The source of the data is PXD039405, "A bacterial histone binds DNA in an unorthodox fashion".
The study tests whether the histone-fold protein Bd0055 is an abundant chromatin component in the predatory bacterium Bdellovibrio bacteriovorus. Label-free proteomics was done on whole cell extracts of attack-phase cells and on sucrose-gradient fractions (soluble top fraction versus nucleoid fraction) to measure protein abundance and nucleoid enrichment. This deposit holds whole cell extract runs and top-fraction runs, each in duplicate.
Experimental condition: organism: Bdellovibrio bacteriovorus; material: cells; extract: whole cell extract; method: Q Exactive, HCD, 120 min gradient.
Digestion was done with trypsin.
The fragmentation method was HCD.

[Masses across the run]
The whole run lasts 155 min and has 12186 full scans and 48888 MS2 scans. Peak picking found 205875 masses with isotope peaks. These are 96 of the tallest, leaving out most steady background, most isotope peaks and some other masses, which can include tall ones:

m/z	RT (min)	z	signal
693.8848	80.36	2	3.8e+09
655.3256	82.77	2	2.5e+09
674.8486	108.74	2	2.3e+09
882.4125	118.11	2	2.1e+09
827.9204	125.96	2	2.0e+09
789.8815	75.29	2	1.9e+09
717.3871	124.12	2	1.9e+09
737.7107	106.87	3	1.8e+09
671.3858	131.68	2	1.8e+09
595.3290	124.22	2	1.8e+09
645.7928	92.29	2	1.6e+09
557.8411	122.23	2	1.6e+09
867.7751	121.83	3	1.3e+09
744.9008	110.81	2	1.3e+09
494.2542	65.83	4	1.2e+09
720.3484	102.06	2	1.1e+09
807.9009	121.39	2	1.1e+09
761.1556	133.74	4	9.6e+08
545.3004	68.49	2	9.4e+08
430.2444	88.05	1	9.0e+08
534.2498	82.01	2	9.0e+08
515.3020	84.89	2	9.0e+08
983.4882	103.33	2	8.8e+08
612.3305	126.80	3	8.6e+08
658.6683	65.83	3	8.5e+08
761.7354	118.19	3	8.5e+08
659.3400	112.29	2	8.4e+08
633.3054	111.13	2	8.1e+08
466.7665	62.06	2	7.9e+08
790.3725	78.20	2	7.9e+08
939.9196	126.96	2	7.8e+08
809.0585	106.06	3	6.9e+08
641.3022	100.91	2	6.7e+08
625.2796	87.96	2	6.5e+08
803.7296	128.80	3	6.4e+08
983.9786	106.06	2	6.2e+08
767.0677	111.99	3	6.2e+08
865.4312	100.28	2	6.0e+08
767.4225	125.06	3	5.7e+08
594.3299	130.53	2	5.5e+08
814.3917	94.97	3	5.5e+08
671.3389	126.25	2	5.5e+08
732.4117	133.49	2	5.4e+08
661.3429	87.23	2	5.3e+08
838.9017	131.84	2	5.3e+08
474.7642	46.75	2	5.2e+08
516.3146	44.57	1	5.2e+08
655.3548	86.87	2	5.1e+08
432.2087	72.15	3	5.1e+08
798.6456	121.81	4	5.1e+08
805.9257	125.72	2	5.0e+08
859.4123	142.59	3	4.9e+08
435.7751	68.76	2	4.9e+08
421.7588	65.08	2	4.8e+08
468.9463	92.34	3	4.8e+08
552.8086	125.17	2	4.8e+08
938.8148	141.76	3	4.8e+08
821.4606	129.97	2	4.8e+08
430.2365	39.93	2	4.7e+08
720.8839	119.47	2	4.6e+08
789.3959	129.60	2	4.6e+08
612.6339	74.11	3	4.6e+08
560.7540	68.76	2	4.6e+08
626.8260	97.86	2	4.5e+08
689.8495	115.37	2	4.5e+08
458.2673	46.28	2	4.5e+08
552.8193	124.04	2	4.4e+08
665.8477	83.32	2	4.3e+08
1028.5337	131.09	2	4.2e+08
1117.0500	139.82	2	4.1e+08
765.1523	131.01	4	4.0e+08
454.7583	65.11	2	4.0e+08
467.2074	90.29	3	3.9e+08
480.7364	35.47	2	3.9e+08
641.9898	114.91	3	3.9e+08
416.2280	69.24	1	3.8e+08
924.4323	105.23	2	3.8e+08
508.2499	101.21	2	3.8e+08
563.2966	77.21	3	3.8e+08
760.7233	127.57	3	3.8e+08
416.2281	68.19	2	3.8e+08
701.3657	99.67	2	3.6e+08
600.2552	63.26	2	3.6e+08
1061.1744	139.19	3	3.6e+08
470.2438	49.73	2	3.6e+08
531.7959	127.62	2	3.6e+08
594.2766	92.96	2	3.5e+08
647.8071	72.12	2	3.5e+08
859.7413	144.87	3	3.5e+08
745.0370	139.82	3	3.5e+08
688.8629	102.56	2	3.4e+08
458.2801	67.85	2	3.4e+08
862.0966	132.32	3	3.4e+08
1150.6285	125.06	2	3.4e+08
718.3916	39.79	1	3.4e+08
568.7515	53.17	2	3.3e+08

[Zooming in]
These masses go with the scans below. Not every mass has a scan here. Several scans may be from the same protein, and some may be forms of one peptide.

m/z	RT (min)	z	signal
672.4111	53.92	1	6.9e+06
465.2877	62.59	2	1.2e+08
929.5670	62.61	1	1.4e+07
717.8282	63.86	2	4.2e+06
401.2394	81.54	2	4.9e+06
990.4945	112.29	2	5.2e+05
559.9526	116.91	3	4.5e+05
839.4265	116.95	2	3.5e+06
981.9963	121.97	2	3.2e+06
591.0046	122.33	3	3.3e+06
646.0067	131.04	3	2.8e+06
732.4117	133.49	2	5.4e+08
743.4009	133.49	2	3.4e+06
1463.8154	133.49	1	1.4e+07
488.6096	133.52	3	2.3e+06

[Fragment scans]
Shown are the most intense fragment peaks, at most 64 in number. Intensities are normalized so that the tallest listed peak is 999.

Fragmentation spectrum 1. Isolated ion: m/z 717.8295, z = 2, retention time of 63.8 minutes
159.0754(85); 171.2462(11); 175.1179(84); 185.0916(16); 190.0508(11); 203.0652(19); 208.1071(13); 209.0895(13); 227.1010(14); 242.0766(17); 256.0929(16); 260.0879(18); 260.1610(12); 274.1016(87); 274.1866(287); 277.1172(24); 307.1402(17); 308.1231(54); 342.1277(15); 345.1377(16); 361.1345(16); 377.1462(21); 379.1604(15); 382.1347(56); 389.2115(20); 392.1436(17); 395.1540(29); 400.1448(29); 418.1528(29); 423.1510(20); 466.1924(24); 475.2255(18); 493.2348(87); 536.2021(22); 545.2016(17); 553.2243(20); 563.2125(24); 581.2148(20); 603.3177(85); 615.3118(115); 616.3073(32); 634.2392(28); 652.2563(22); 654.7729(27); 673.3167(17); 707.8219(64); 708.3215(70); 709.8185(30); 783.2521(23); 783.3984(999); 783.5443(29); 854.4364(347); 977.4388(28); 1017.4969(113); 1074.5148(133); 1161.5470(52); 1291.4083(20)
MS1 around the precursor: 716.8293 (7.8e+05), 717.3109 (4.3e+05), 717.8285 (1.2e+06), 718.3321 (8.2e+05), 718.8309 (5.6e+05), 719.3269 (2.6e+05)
ID: SADSGYAPAPEDVR [0.99]
Source protein: Lipoprotein (Bd0803, Q6MPP5)
Peak assignments:
mz,ion
159.0754,b2
175.1179,y1
203.0652,int. DS
209.0895,int. PE-H2O
227.1010,int. PE
242.0766,int. DSG-H2O
256.0929,b3-H2O
260.0879,int. DSG
274.1016,b3
274.1866,y2
308.1231,int. SGY
342.1277,int. PED
361.1345,b4
379.1604,int. SGYA
389.2115,y3
400.1448,b5-H2O
418.1528,b5
423.1510,int. DSGY
553.2243,a6
563.2125,b6-H2O
581.2148,b6
615.3118,y5
634.2392,b7-H2O
652.2563,b7
783.3984,y7
854.4364,y8
1017.4969,y9
1074.5148,y10
1161.5470,y11

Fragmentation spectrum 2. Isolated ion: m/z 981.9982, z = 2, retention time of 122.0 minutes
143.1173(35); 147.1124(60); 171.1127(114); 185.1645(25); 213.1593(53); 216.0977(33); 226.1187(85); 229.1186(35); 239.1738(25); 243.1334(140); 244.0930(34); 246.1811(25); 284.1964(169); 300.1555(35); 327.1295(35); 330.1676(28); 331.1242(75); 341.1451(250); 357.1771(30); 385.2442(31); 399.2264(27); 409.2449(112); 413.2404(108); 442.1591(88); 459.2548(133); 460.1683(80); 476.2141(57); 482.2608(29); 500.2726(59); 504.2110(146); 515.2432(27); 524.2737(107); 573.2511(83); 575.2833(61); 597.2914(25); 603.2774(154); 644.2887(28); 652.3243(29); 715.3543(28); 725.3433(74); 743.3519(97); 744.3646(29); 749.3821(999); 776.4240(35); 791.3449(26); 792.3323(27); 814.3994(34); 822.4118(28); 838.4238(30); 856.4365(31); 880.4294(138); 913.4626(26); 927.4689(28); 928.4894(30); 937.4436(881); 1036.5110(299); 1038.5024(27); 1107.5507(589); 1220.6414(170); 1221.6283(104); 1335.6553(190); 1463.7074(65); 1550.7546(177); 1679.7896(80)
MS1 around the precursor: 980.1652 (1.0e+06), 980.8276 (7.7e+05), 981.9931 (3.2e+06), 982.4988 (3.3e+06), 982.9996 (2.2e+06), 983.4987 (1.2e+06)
ID: GLIESQDIAVGMPQDYVK [0.99]
Source protein: Lipoprotein (Bd0803, Q6MPP5)
Peak assignments:
mz,ion
143.1173,a2
147.1124,y1
171.1127,b2
216.0977,int. SQ
226.1187,int. PQ
229.1186,int. DI
243.1334,int. IE
244.0930,int. QD
246.1811,y2
284.1964,b3
300.1555,int. DIA
330.1676,int. IES
331.1242,int. SQD
341.1451,int. PQD
357.1771,int. QDI
385.2442,a4
399.2264,int. DIAV
409.2449,y3
413.2404,b4
460.1683,int. ESQD
482.2608,b5-H2O
500.2726,b5
504.2110,int. PQDY
524.2737,y4
603.2774,int. PQDYV
652.3243,y5
725.3433,b7-H2O
743.3519,b7
749.3821,y6
838.4238,b8-H2O
856.4365,b8
880.4294,y7
927.4689,b9
937.4436,y8
1036.5110,y9
1107.5507,y10
1220.6414,y11
1335.6553,y12
1463.7074,y13
1550.7546,y14
1679.7896,y15

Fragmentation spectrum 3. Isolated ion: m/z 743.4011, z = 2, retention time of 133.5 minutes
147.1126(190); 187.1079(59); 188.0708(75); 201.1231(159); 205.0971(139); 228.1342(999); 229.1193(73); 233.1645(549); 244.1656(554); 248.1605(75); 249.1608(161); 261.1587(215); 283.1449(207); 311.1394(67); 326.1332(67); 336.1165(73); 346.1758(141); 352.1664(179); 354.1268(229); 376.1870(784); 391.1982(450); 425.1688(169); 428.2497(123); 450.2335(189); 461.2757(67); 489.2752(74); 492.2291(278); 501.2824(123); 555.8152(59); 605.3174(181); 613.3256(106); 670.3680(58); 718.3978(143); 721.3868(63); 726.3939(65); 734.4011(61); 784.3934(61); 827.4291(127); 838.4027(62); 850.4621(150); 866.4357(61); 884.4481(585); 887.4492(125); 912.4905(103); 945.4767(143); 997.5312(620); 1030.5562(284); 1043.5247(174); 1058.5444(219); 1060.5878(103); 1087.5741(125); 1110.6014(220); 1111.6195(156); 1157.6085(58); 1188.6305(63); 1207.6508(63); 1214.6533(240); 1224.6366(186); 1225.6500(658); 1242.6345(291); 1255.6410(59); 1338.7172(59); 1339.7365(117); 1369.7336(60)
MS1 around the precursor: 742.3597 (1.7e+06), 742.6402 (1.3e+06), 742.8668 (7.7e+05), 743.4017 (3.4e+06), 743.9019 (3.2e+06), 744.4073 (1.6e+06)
ID: unknown

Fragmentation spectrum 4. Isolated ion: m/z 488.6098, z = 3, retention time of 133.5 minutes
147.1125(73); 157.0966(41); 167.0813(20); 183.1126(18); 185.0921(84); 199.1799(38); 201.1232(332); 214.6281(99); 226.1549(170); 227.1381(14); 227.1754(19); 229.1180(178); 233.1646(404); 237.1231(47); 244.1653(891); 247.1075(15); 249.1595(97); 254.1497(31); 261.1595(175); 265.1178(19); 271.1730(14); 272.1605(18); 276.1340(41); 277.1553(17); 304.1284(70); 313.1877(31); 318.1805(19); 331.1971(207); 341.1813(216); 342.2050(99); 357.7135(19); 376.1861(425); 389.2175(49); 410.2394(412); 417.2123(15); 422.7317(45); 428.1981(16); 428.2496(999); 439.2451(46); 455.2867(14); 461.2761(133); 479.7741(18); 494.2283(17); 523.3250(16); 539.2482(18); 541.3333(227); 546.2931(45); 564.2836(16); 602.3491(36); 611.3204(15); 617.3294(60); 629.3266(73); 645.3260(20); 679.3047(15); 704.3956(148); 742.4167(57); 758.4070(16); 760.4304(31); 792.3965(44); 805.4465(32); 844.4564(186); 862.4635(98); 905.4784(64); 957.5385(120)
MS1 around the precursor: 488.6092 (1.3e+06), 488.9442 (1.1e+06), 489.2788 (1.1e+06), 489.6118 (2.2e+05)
ID: FLDILGTYIPSPK [0.99]
Source protein: Small ribosomal subunit protein bS16 (rpsP, P62227)
Peak assignments:
mz,ion
147.1125,y1
157.0966,y3-H2O++
167.0813,int. PS-H2O
185.0921,int. PS
199.1799,int. IL-CO
201.1232,int. LD-CO
214.6281,y4++
226.1549,y2-H2O
227.1381,y2-NH3
227.1754,int. IL
229.1180,int. LD
233.1646,a2
237.1231,int. TY-CO
244.1653,y2
247.1075,int. TY-H2O
249.1595,int. YI-CO
254.1497,int. LGT-H2O
261.1595,b2
265.1178,int. TY
271.1730,y5++
272.1605,int. LGT
277.1553,int. YI
313.1877,y3-H2O
331.1971,y3
376.1861,b3
410.2394,y4-H2O
422.7317,y8-H2O++
428.2496,y4
455.2867,int. LDIL
523.3250,y5-H2O
541.3333,y5
602.3491,b5
704.3956,y6
742.4167,b7-H2O
805.4465,y7
844.4564,y8-H2O
862.4635,y8
905.4784,b8-H2O
957.5385,y9-H2O

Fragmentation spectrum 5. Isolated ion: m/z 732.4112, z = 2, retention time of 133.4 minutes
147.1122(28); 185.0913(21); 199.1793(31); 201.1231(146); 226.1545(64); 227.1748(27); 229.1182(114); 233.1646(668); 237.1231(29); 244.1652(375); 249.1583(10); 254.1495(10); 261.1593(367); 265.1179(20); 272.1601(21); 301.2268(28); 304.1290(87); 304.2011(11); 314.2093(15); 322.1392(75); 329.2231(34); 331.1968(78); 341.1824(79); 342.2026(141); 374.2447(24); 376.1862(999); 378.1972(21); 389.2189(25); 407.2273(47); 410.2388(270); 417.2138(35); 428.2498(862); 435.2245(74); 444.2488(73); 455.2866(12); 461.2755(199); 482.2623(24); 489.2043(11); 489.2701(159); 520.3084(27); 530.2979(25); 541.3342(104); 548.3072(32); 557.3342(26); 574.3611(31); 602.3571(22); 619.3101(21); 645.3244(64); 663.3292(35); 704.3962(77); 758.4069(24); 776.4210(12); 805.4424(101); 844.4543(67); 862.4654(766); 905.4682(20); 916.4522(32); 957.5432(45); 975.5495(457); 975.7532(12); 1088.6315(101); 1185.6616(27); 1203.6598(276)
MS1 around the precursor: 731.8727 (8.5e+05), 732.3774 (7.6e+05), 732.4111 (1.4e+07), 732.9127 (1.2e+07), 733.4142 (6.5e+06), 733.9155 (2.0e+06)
Same neutral mass as scan 4, in a different charge state and at about the same time. The peaks in common include scan 4's y1, y2, y3, y4, y5, y6, y7 and y8.
ID: FLDILGTYIPSPK [0.99]
Source protein: Small ribosomal subunit protein bS16 (rpsP, P62227)
Peak assignments:
mz,ion
147.1122,y1
185.0913,int. PS
199.1793,int. IL-CO
201.1231,int. LD-CO
226.1545,y2-H2O
227.1748,int. IL
229.1182,int. LD
233.1646,a2
237.1231,int. TY-CO
244.1652,y2
254.1495,int. LGT-H2O
261.1593,b2
265.1179,int. TY
272.1601,int. LGT
304.1290,int. GTY-H2O
322.1392,int. GTY
331.1968,y3
342.2026,int. LDI
376.1862,b3
410.2388,y4-H2O
428.2498,y4
435.2245,int. LGTY
455.2866,int. LDIL
461.2755,a4
489.2701,b4
541.3342,y5
574.3611,a5
602.3571,b5
704.3962,y6
805.4424,y7
844.4543,y8-H2O
862.4654,y8
905.4682,b8-H2O
957.5432,y9-H2O
975.5495,y9
1088.6315,y10
1203.6598,y11

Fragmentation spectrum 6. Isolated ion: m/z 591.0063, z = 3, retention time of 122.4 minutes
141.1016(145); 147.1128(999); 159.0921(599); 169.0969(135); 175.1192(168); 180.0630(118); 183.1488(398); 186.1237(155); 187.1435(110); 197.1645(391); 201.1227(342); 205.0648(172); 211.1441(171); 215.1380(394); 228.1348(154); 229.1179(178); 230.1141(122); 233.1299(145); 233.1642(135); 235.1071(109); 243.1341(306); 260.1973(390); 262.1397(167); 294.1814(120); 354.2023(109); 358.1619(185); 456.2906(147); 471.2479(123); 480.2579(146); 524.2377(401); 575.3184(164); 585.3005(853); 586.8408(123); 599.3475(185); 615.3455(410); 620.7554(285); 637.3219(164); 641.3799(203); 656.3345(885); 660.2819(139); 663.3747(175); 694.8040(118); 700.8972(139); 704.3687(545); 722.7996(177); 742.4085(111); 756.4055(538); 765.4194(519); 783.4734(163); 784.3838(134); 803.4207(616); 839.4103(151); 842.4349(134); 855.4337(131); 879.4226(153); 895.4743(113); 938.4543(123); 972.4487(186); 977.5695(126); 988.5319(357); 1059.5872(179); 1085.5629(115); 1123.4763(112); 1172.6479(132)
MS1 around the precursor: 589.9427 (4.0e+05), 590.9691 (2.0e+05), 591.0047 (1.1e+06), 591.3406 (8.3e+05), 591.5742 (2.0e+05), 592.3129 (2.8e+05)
ID: KIELDLAK[Carbamidomethyl]VEEWIK [0.75]; alternatively something unlisted [0.25]
Source protein: Small ribosomal subunit protein bS16 (rpsP, P62227), if the peptide is right
Peak assignments:
mz,ion
147.1128,y1
159.0921,imm W
260.1973,y2
354.2023,b3-NH3
358.1619,int. ELD
471.2479,int. IELD
575.3184,y4
586.8408,y9++
599.3475,b5
663.3747,b11++
700.8972,y11++
704.3687,y5
756.4055,b12++
765.4194,y12++
783.4734,b7
803.4207,y6
988.5319,y7
1059.5872,y8
1172.6479,y9

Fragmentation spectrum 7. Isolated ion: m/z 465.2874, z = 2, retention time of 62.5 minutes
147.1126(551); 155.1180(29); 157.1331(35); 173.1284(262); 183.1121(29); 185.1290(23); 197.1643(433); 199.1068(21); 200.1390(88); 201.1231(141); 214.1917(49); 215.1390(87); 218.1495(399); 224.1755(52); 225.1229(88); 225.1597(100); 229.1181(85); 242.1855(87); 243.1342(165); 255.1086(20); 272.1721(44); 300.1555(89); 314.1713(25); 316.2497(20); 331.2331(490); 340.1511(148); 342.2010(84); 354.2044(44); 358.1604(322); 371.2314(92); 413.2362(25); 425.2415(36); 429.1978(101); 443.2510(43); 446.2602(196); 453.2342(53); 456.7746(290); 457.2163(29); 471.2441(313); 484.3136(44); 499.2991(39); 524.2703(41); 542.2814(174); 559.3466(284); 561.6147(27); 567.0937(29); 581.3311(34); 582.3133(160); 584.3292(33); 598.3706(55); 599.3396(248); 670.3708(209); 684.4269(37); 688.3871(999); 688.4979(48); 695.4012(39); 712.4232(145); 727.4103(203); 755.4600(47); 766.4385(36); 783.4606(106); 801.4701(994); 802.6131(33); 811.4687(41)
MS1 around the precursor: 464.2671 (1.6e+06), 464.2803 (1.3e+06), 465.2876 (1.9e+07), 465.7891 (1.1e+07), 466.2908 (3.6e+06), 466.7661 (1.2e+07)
ID: KIELDLAK [0.99]
Source protein: Small ribosomal subunit protein bS16 (rpsP, P62227)
Peak assignments:
mz,ion
147.1126,y1
157.1331,int. LA-CO
185.1290,int. LA
200.1390,y2-H2O
201.1231,y2-NH3
214.1917,a2
215.1390,int. IE-CO
218.1495,y2
224.1755,b2-H2O
225.1229,int. IE-H2O
225.1597,b2-NH3
229.1181,int. LD
242.1855,b2
243.1342,int. IE
300.1555,int. DLA
331.2331,y3
340.1511,int. ELD-H2O
342.2010,int. LDL
354.2044,b3-NH3
358.1604,int. ELD
371.2314,b3
413.2362,int. LDLA
446.2602,y4
456.7746,prec-NH3++
471.2441,int. IELD
484.3136,b4
559.3466,y5
581.3311,b5-H2O
582.3133,b5-NH3
599.3396,b5
670.3708,y6-H2O
684.4269,a6
688.3871,y6
695.4012,b6-NH3
712.4232,b6
755.4600,a7
766.4385,b7-NH3
783.4606,b7
801.4701,y7

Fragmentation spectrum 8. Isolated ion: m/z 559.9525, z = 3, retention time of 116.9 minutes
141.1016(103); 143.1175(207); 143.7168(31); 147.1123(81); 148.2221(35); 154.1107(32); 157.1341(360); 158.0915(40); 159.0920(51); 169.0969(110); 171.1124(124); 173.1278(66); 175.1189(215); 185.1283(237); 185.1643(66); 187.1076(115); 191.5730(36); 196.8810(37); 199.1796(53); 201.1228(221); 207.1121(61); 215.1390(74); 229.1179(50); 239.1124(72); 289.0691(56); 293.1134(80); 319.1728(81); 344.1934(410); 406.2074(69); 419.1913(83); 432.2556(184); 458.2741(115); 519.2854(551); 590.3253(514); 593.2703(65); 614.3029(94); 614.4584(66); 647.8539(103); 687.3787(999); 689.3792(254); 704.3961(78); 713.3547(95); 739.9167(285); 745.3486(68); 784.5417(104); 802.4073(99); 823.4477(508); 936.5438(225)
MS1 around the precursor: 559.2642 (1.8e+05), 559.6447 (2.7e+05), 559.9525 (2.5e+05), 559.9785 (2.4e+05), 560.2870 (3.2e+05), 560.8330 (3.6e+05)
ID: QTAYELGLDPASLSGR [0.90]
Source protein: Lipoprotein (Bd0803, Q6MPP5)
Peak assignments:
mz,ion
141.1016,int. PA-CO
143.1175,int. LG-CO
158.0915,y1-NH3
169.0969,int. PA
171.1124,int. LG
173.1278,int. SL-CO
175.1189,y1
201.1228,int. SL
229.1179,int. LD
293.1134,int. YE
319.1728,y3
344.1934,y7++
432.2556,y4
519.2854,y5
590.3253,y6
687.3787,y7
745.3486,b7-H2O
802.4073,y8

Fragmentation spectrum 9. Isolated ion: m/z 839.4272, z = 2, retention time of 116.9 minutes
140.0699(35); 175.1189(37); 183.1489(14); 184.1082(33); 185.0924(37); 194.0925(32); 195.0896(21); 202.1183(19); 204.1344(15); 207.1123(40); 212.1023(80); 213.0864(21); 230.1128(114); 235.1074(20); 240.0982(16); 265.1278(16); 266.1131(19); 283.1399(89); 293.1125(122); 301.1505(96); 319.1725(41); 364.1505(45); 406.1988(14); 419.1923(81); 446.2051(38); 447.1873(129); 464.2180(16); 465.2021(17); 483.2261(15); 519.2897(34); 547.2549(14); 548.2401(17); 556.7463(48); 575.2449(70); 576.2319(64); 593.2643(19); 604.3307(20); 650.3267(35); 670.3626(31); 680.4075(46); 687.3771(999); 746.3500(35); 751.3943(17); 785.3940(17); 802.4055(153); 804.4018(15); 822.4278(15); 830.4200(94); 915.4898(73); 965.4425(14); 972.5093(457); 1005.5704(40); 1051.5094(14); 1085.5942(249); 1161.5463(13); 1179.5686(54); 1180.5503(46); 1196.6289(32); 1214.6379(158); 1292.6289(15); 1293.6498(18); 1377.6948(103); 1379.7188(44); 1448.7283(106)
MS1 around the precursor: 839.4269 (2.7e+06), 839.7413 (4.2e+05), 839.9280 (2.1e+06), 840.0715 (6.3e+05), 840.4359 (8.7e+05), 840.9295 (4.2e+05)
The same neutral mass as scan 8, in a different charge state and at about the same time. The peaks in common include scan 8's y1, y3, y5, y7 and y8.
ID: QTAYELGLDPASLSGR [0.99]
Source protein: Lipoprotein (Bd0803, Q6MPP5)
Peak assignments:
mz,ion
175.1189,y1
202.1183,a2
207.1123,int. AY-CO
212.1023,b2-H2O
213.0864,b2-NH3
230.1128,b2
235.1074,int. AY
283.1399,b3-H2O
293.1125,int. YE
301.1505,b3
319.1725,y3
364.1505,int. AYE
406.1988,int. YEL
446.2051,b4-H2O
447.1873,b4-NH3
464.2180,b4
519.2897,y5
575.2449,b5-H2O
576.2319,b5-NH3
687.3771,y7
802.4055,y8
830.4200,prec-H2O++
915.4898,y9
972.5093,y10
1085.5942,y11
1196.6289,y12-H2O
1214.6379,y12
1377.6948,y13
1448.7283,y14

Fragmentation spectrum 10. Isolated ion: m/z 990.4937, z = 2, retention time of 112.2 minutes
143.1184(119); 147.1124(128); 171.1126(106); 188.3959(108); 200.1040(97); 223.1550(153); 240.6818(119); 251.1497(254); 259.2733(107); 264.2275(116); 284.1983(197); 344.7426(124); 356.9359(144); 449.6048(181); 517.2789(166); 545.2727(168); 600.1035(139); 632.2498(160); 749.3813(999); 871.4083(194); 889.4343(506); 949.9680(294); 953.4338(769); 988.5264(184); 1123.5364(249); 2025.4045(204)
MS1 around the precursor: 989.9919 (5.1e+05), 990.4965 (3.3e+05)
ID: GLIESQDIAVGM[Oxidation]PQDYVK with an M+1 precursor [0.90]
Source protein: Lipoprotein (Bd0803, Q6MPP5)
Peak assignments:
mz,ion
143.1184,a2
147.1124,y1
171.1126,b2
284.1983,b3
749.3813,y6
889.4343,y8-CH4SO
953.4338,y8
1123.5364,y10

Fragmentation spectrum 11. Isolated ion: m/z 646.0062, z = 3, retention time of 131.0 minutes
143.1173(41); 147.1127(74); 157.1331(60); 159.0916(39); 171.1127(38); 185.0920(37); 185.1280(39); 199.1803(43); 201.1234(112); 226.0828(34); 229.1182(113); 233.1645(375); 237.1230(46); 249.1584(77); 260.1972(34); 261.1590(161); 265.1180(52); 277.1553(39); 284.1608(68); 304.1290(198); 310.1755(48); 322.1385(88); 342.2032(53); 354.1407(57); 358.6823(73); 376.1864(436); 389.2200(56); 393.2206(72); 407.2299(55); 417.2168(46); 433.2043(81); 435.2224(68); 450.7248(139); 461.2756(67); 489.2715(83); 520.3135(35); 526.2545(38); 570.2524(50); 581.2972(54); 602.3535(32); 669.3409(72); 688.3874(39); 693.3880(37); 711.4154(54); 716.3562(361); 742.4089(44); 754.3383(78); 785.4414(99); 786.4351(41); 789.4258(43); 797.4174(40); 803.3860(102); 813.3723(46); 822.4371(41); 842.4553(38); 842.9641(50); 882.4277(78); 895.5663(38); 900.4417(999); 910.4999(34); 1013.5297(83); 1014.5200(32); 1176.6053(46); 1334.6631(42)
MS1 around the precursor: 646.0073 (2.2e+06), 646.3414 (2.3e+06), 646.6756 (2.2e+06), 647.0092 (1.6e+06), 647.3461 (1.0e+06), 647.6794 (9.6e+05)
Against scan 5, this peptide measures about 472.19 Da heavier. The peaks in common include scan 5's b2, b3, b4, b5 and y1. Moved by the same mass: scan 5's y2 to 716.3562 (y6 here), y3 to 803.3860 (y7 here), y4 to 900.4417 (y8 here), y5 to 1013.5297 (y9 here), y8 to 1334.6631 (y12 here).
ID: FLDILGTYIPSPK[Carboxymethyl]GNDK [0.65]; alternatively something unlisted [0.35]
Source protein: Small ribosomal subunit protein bS16 (rpsP, P62227), if the peptide is right
Peak assignments:
mz,ion
143.1173,int. LG-CO
147.1127,y1
171.1127,int. LG
185.0920,int. PS
201.1234,int. LD-CO
229.1182,int. LD
233.1645,a2
237.1230,int. TY-CO
249.1584,int. YI-CO
261.1590,b2
265.1180,int. TY
277.1553,int. YI
284.1608,int. PK[Carboxymethyl]
304.1290,int. GTY-H2O
322.1385,int. GTY
342.2032,int. LDI
358.6823,y6++
376.1864,b3
433.2043,y4
435.2224,int. LGTY
450.7248,y8++
461.2756,a4
489.2715,b4
570.2524,int. PK[Carboxymethyl]GND
602.3535,b5
716.3562,y6
742.4089,b7-H2O
803.3860,y7
882.4277,y8-H2O
900.4417,y8
1013.5297,y9
1334.6631,y12

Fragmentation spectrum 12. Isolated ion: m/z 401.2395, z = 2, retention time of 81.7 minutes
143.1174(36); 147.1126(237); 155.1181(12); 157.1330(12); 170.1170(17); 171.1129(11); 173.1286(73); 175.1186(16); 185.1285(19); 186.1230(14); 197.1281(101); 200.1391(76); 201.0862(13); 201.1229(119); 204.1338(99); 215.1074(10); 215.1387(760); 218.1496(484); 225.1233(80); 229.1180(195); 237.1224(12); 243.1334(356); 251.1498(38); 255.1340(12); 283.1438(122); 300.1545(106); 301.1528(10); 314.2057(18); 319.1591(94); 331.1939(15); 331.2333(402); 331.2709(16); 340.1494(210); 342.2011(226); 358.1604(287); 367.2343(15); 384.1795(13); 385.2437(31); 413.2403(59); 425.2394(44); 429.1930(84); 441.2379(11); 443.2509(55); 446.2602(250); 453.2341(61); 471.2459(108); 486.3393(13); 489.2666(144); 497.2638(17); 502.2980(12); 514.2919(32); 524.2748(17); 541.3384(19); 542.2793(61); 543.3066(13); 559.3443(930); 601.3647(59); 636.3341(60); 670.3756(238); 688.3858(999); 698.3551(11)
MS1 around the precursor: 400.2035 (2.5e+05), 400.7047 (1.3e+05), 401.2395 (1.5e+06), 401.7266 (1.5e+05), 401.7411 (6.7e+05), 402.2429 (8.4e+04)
ID: LEDLLAK [0.50]; alternatively IELDLAK [0.35]; alternatively something unlisted [0.15]
Source protein: Activator of Hsp90 ATPase homologue 1/2-like C-terminal domain-containing protein (Bd3667, Q6MH87), if the peptide is right
Peak assignments (top candidate):
mz,ion
147.1126,y1
157.1330,int. LA-CO
185.1285,int. LA
200.1391,y2-H2O
201.1229,y2-NH3
215.1387,a2
218.1496,y2
225.1233,b2-H2O
229.1180,int. DL
243.1334,b2
314.2057,y3-NH3
331.2333,y3
340.1494,b3-H2O
342.2011,int. DLL
358.1604,b3
413.2403,int. DLLA
443.2509,a4
453.2341,b4-H2O
471.2459,b4
541.3384,y5-H2O
559.3443,y5
670.3756,y6-H2O
688.3858,y6

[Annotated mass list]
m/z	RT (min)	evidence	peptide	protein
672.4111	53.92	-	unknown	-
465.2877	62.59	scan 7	KIELDLAK	rpsP
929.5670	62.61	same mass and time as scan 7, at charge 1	KIELDLAK	rpsP
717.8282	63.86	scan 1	SADSGYAPAPEDVR	Lipoprotein (Q6MPP5)
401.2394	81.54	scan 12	LEDLLAK (only a guess)	Activator of Hsp90 ATPase homologue 1/2-like C-terminal domain-containing protein (Q6MH87), if the peptide is right
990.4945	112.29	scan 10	GLIESQDIAVGM[Oxidation]PQDYVK with an M+1 precursor	Lipoprotein (Q6MPP5)
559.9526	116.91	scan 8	QTAYELGLDPASLSGR	Lipoprotein (Q6MPP5)
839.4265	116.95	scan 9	QTAYELGLDPASLSGR	Lipoprotein (Q6MPP5)
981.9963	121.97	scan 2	GLIESQDIAVGMPQDYVK	Lipoprotein (Q6MPP5)
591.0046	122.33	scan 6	KIELDLAK[Carbamidomethyl]VEEWIK (uncertain)	rpsP, if the peptide is right
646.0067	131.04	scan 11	FLDILGTYIPSPK[Carboxymethyl]GNDK (uncertain)	rpsP, if the peptide is right
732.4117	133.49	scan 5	FLDILGTYIPSPK	rpsP
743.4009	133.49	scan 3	unknown	-
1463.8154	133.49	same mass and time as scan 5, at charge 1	FLDILGTYIPSPK	rpsP
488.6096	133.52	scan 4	FLDILGTYIPSPK	rpsP

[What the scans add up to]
- Scans 1, 2, 8, 9 and 10: 3 peptides of Lipoprotein (Bd0803, Q6MPP5). These scans cover residues 24-37, 53-68 and 142-159 of its 213 residues.
- Scans 4, 5 and 7: 2 peptides of Small ribosomal subunit protein bS16 (rpsP, P62227). These scans cover residues 33-45 and 50-57 of its 82 residues. Scans 6 and 11 may belong here too.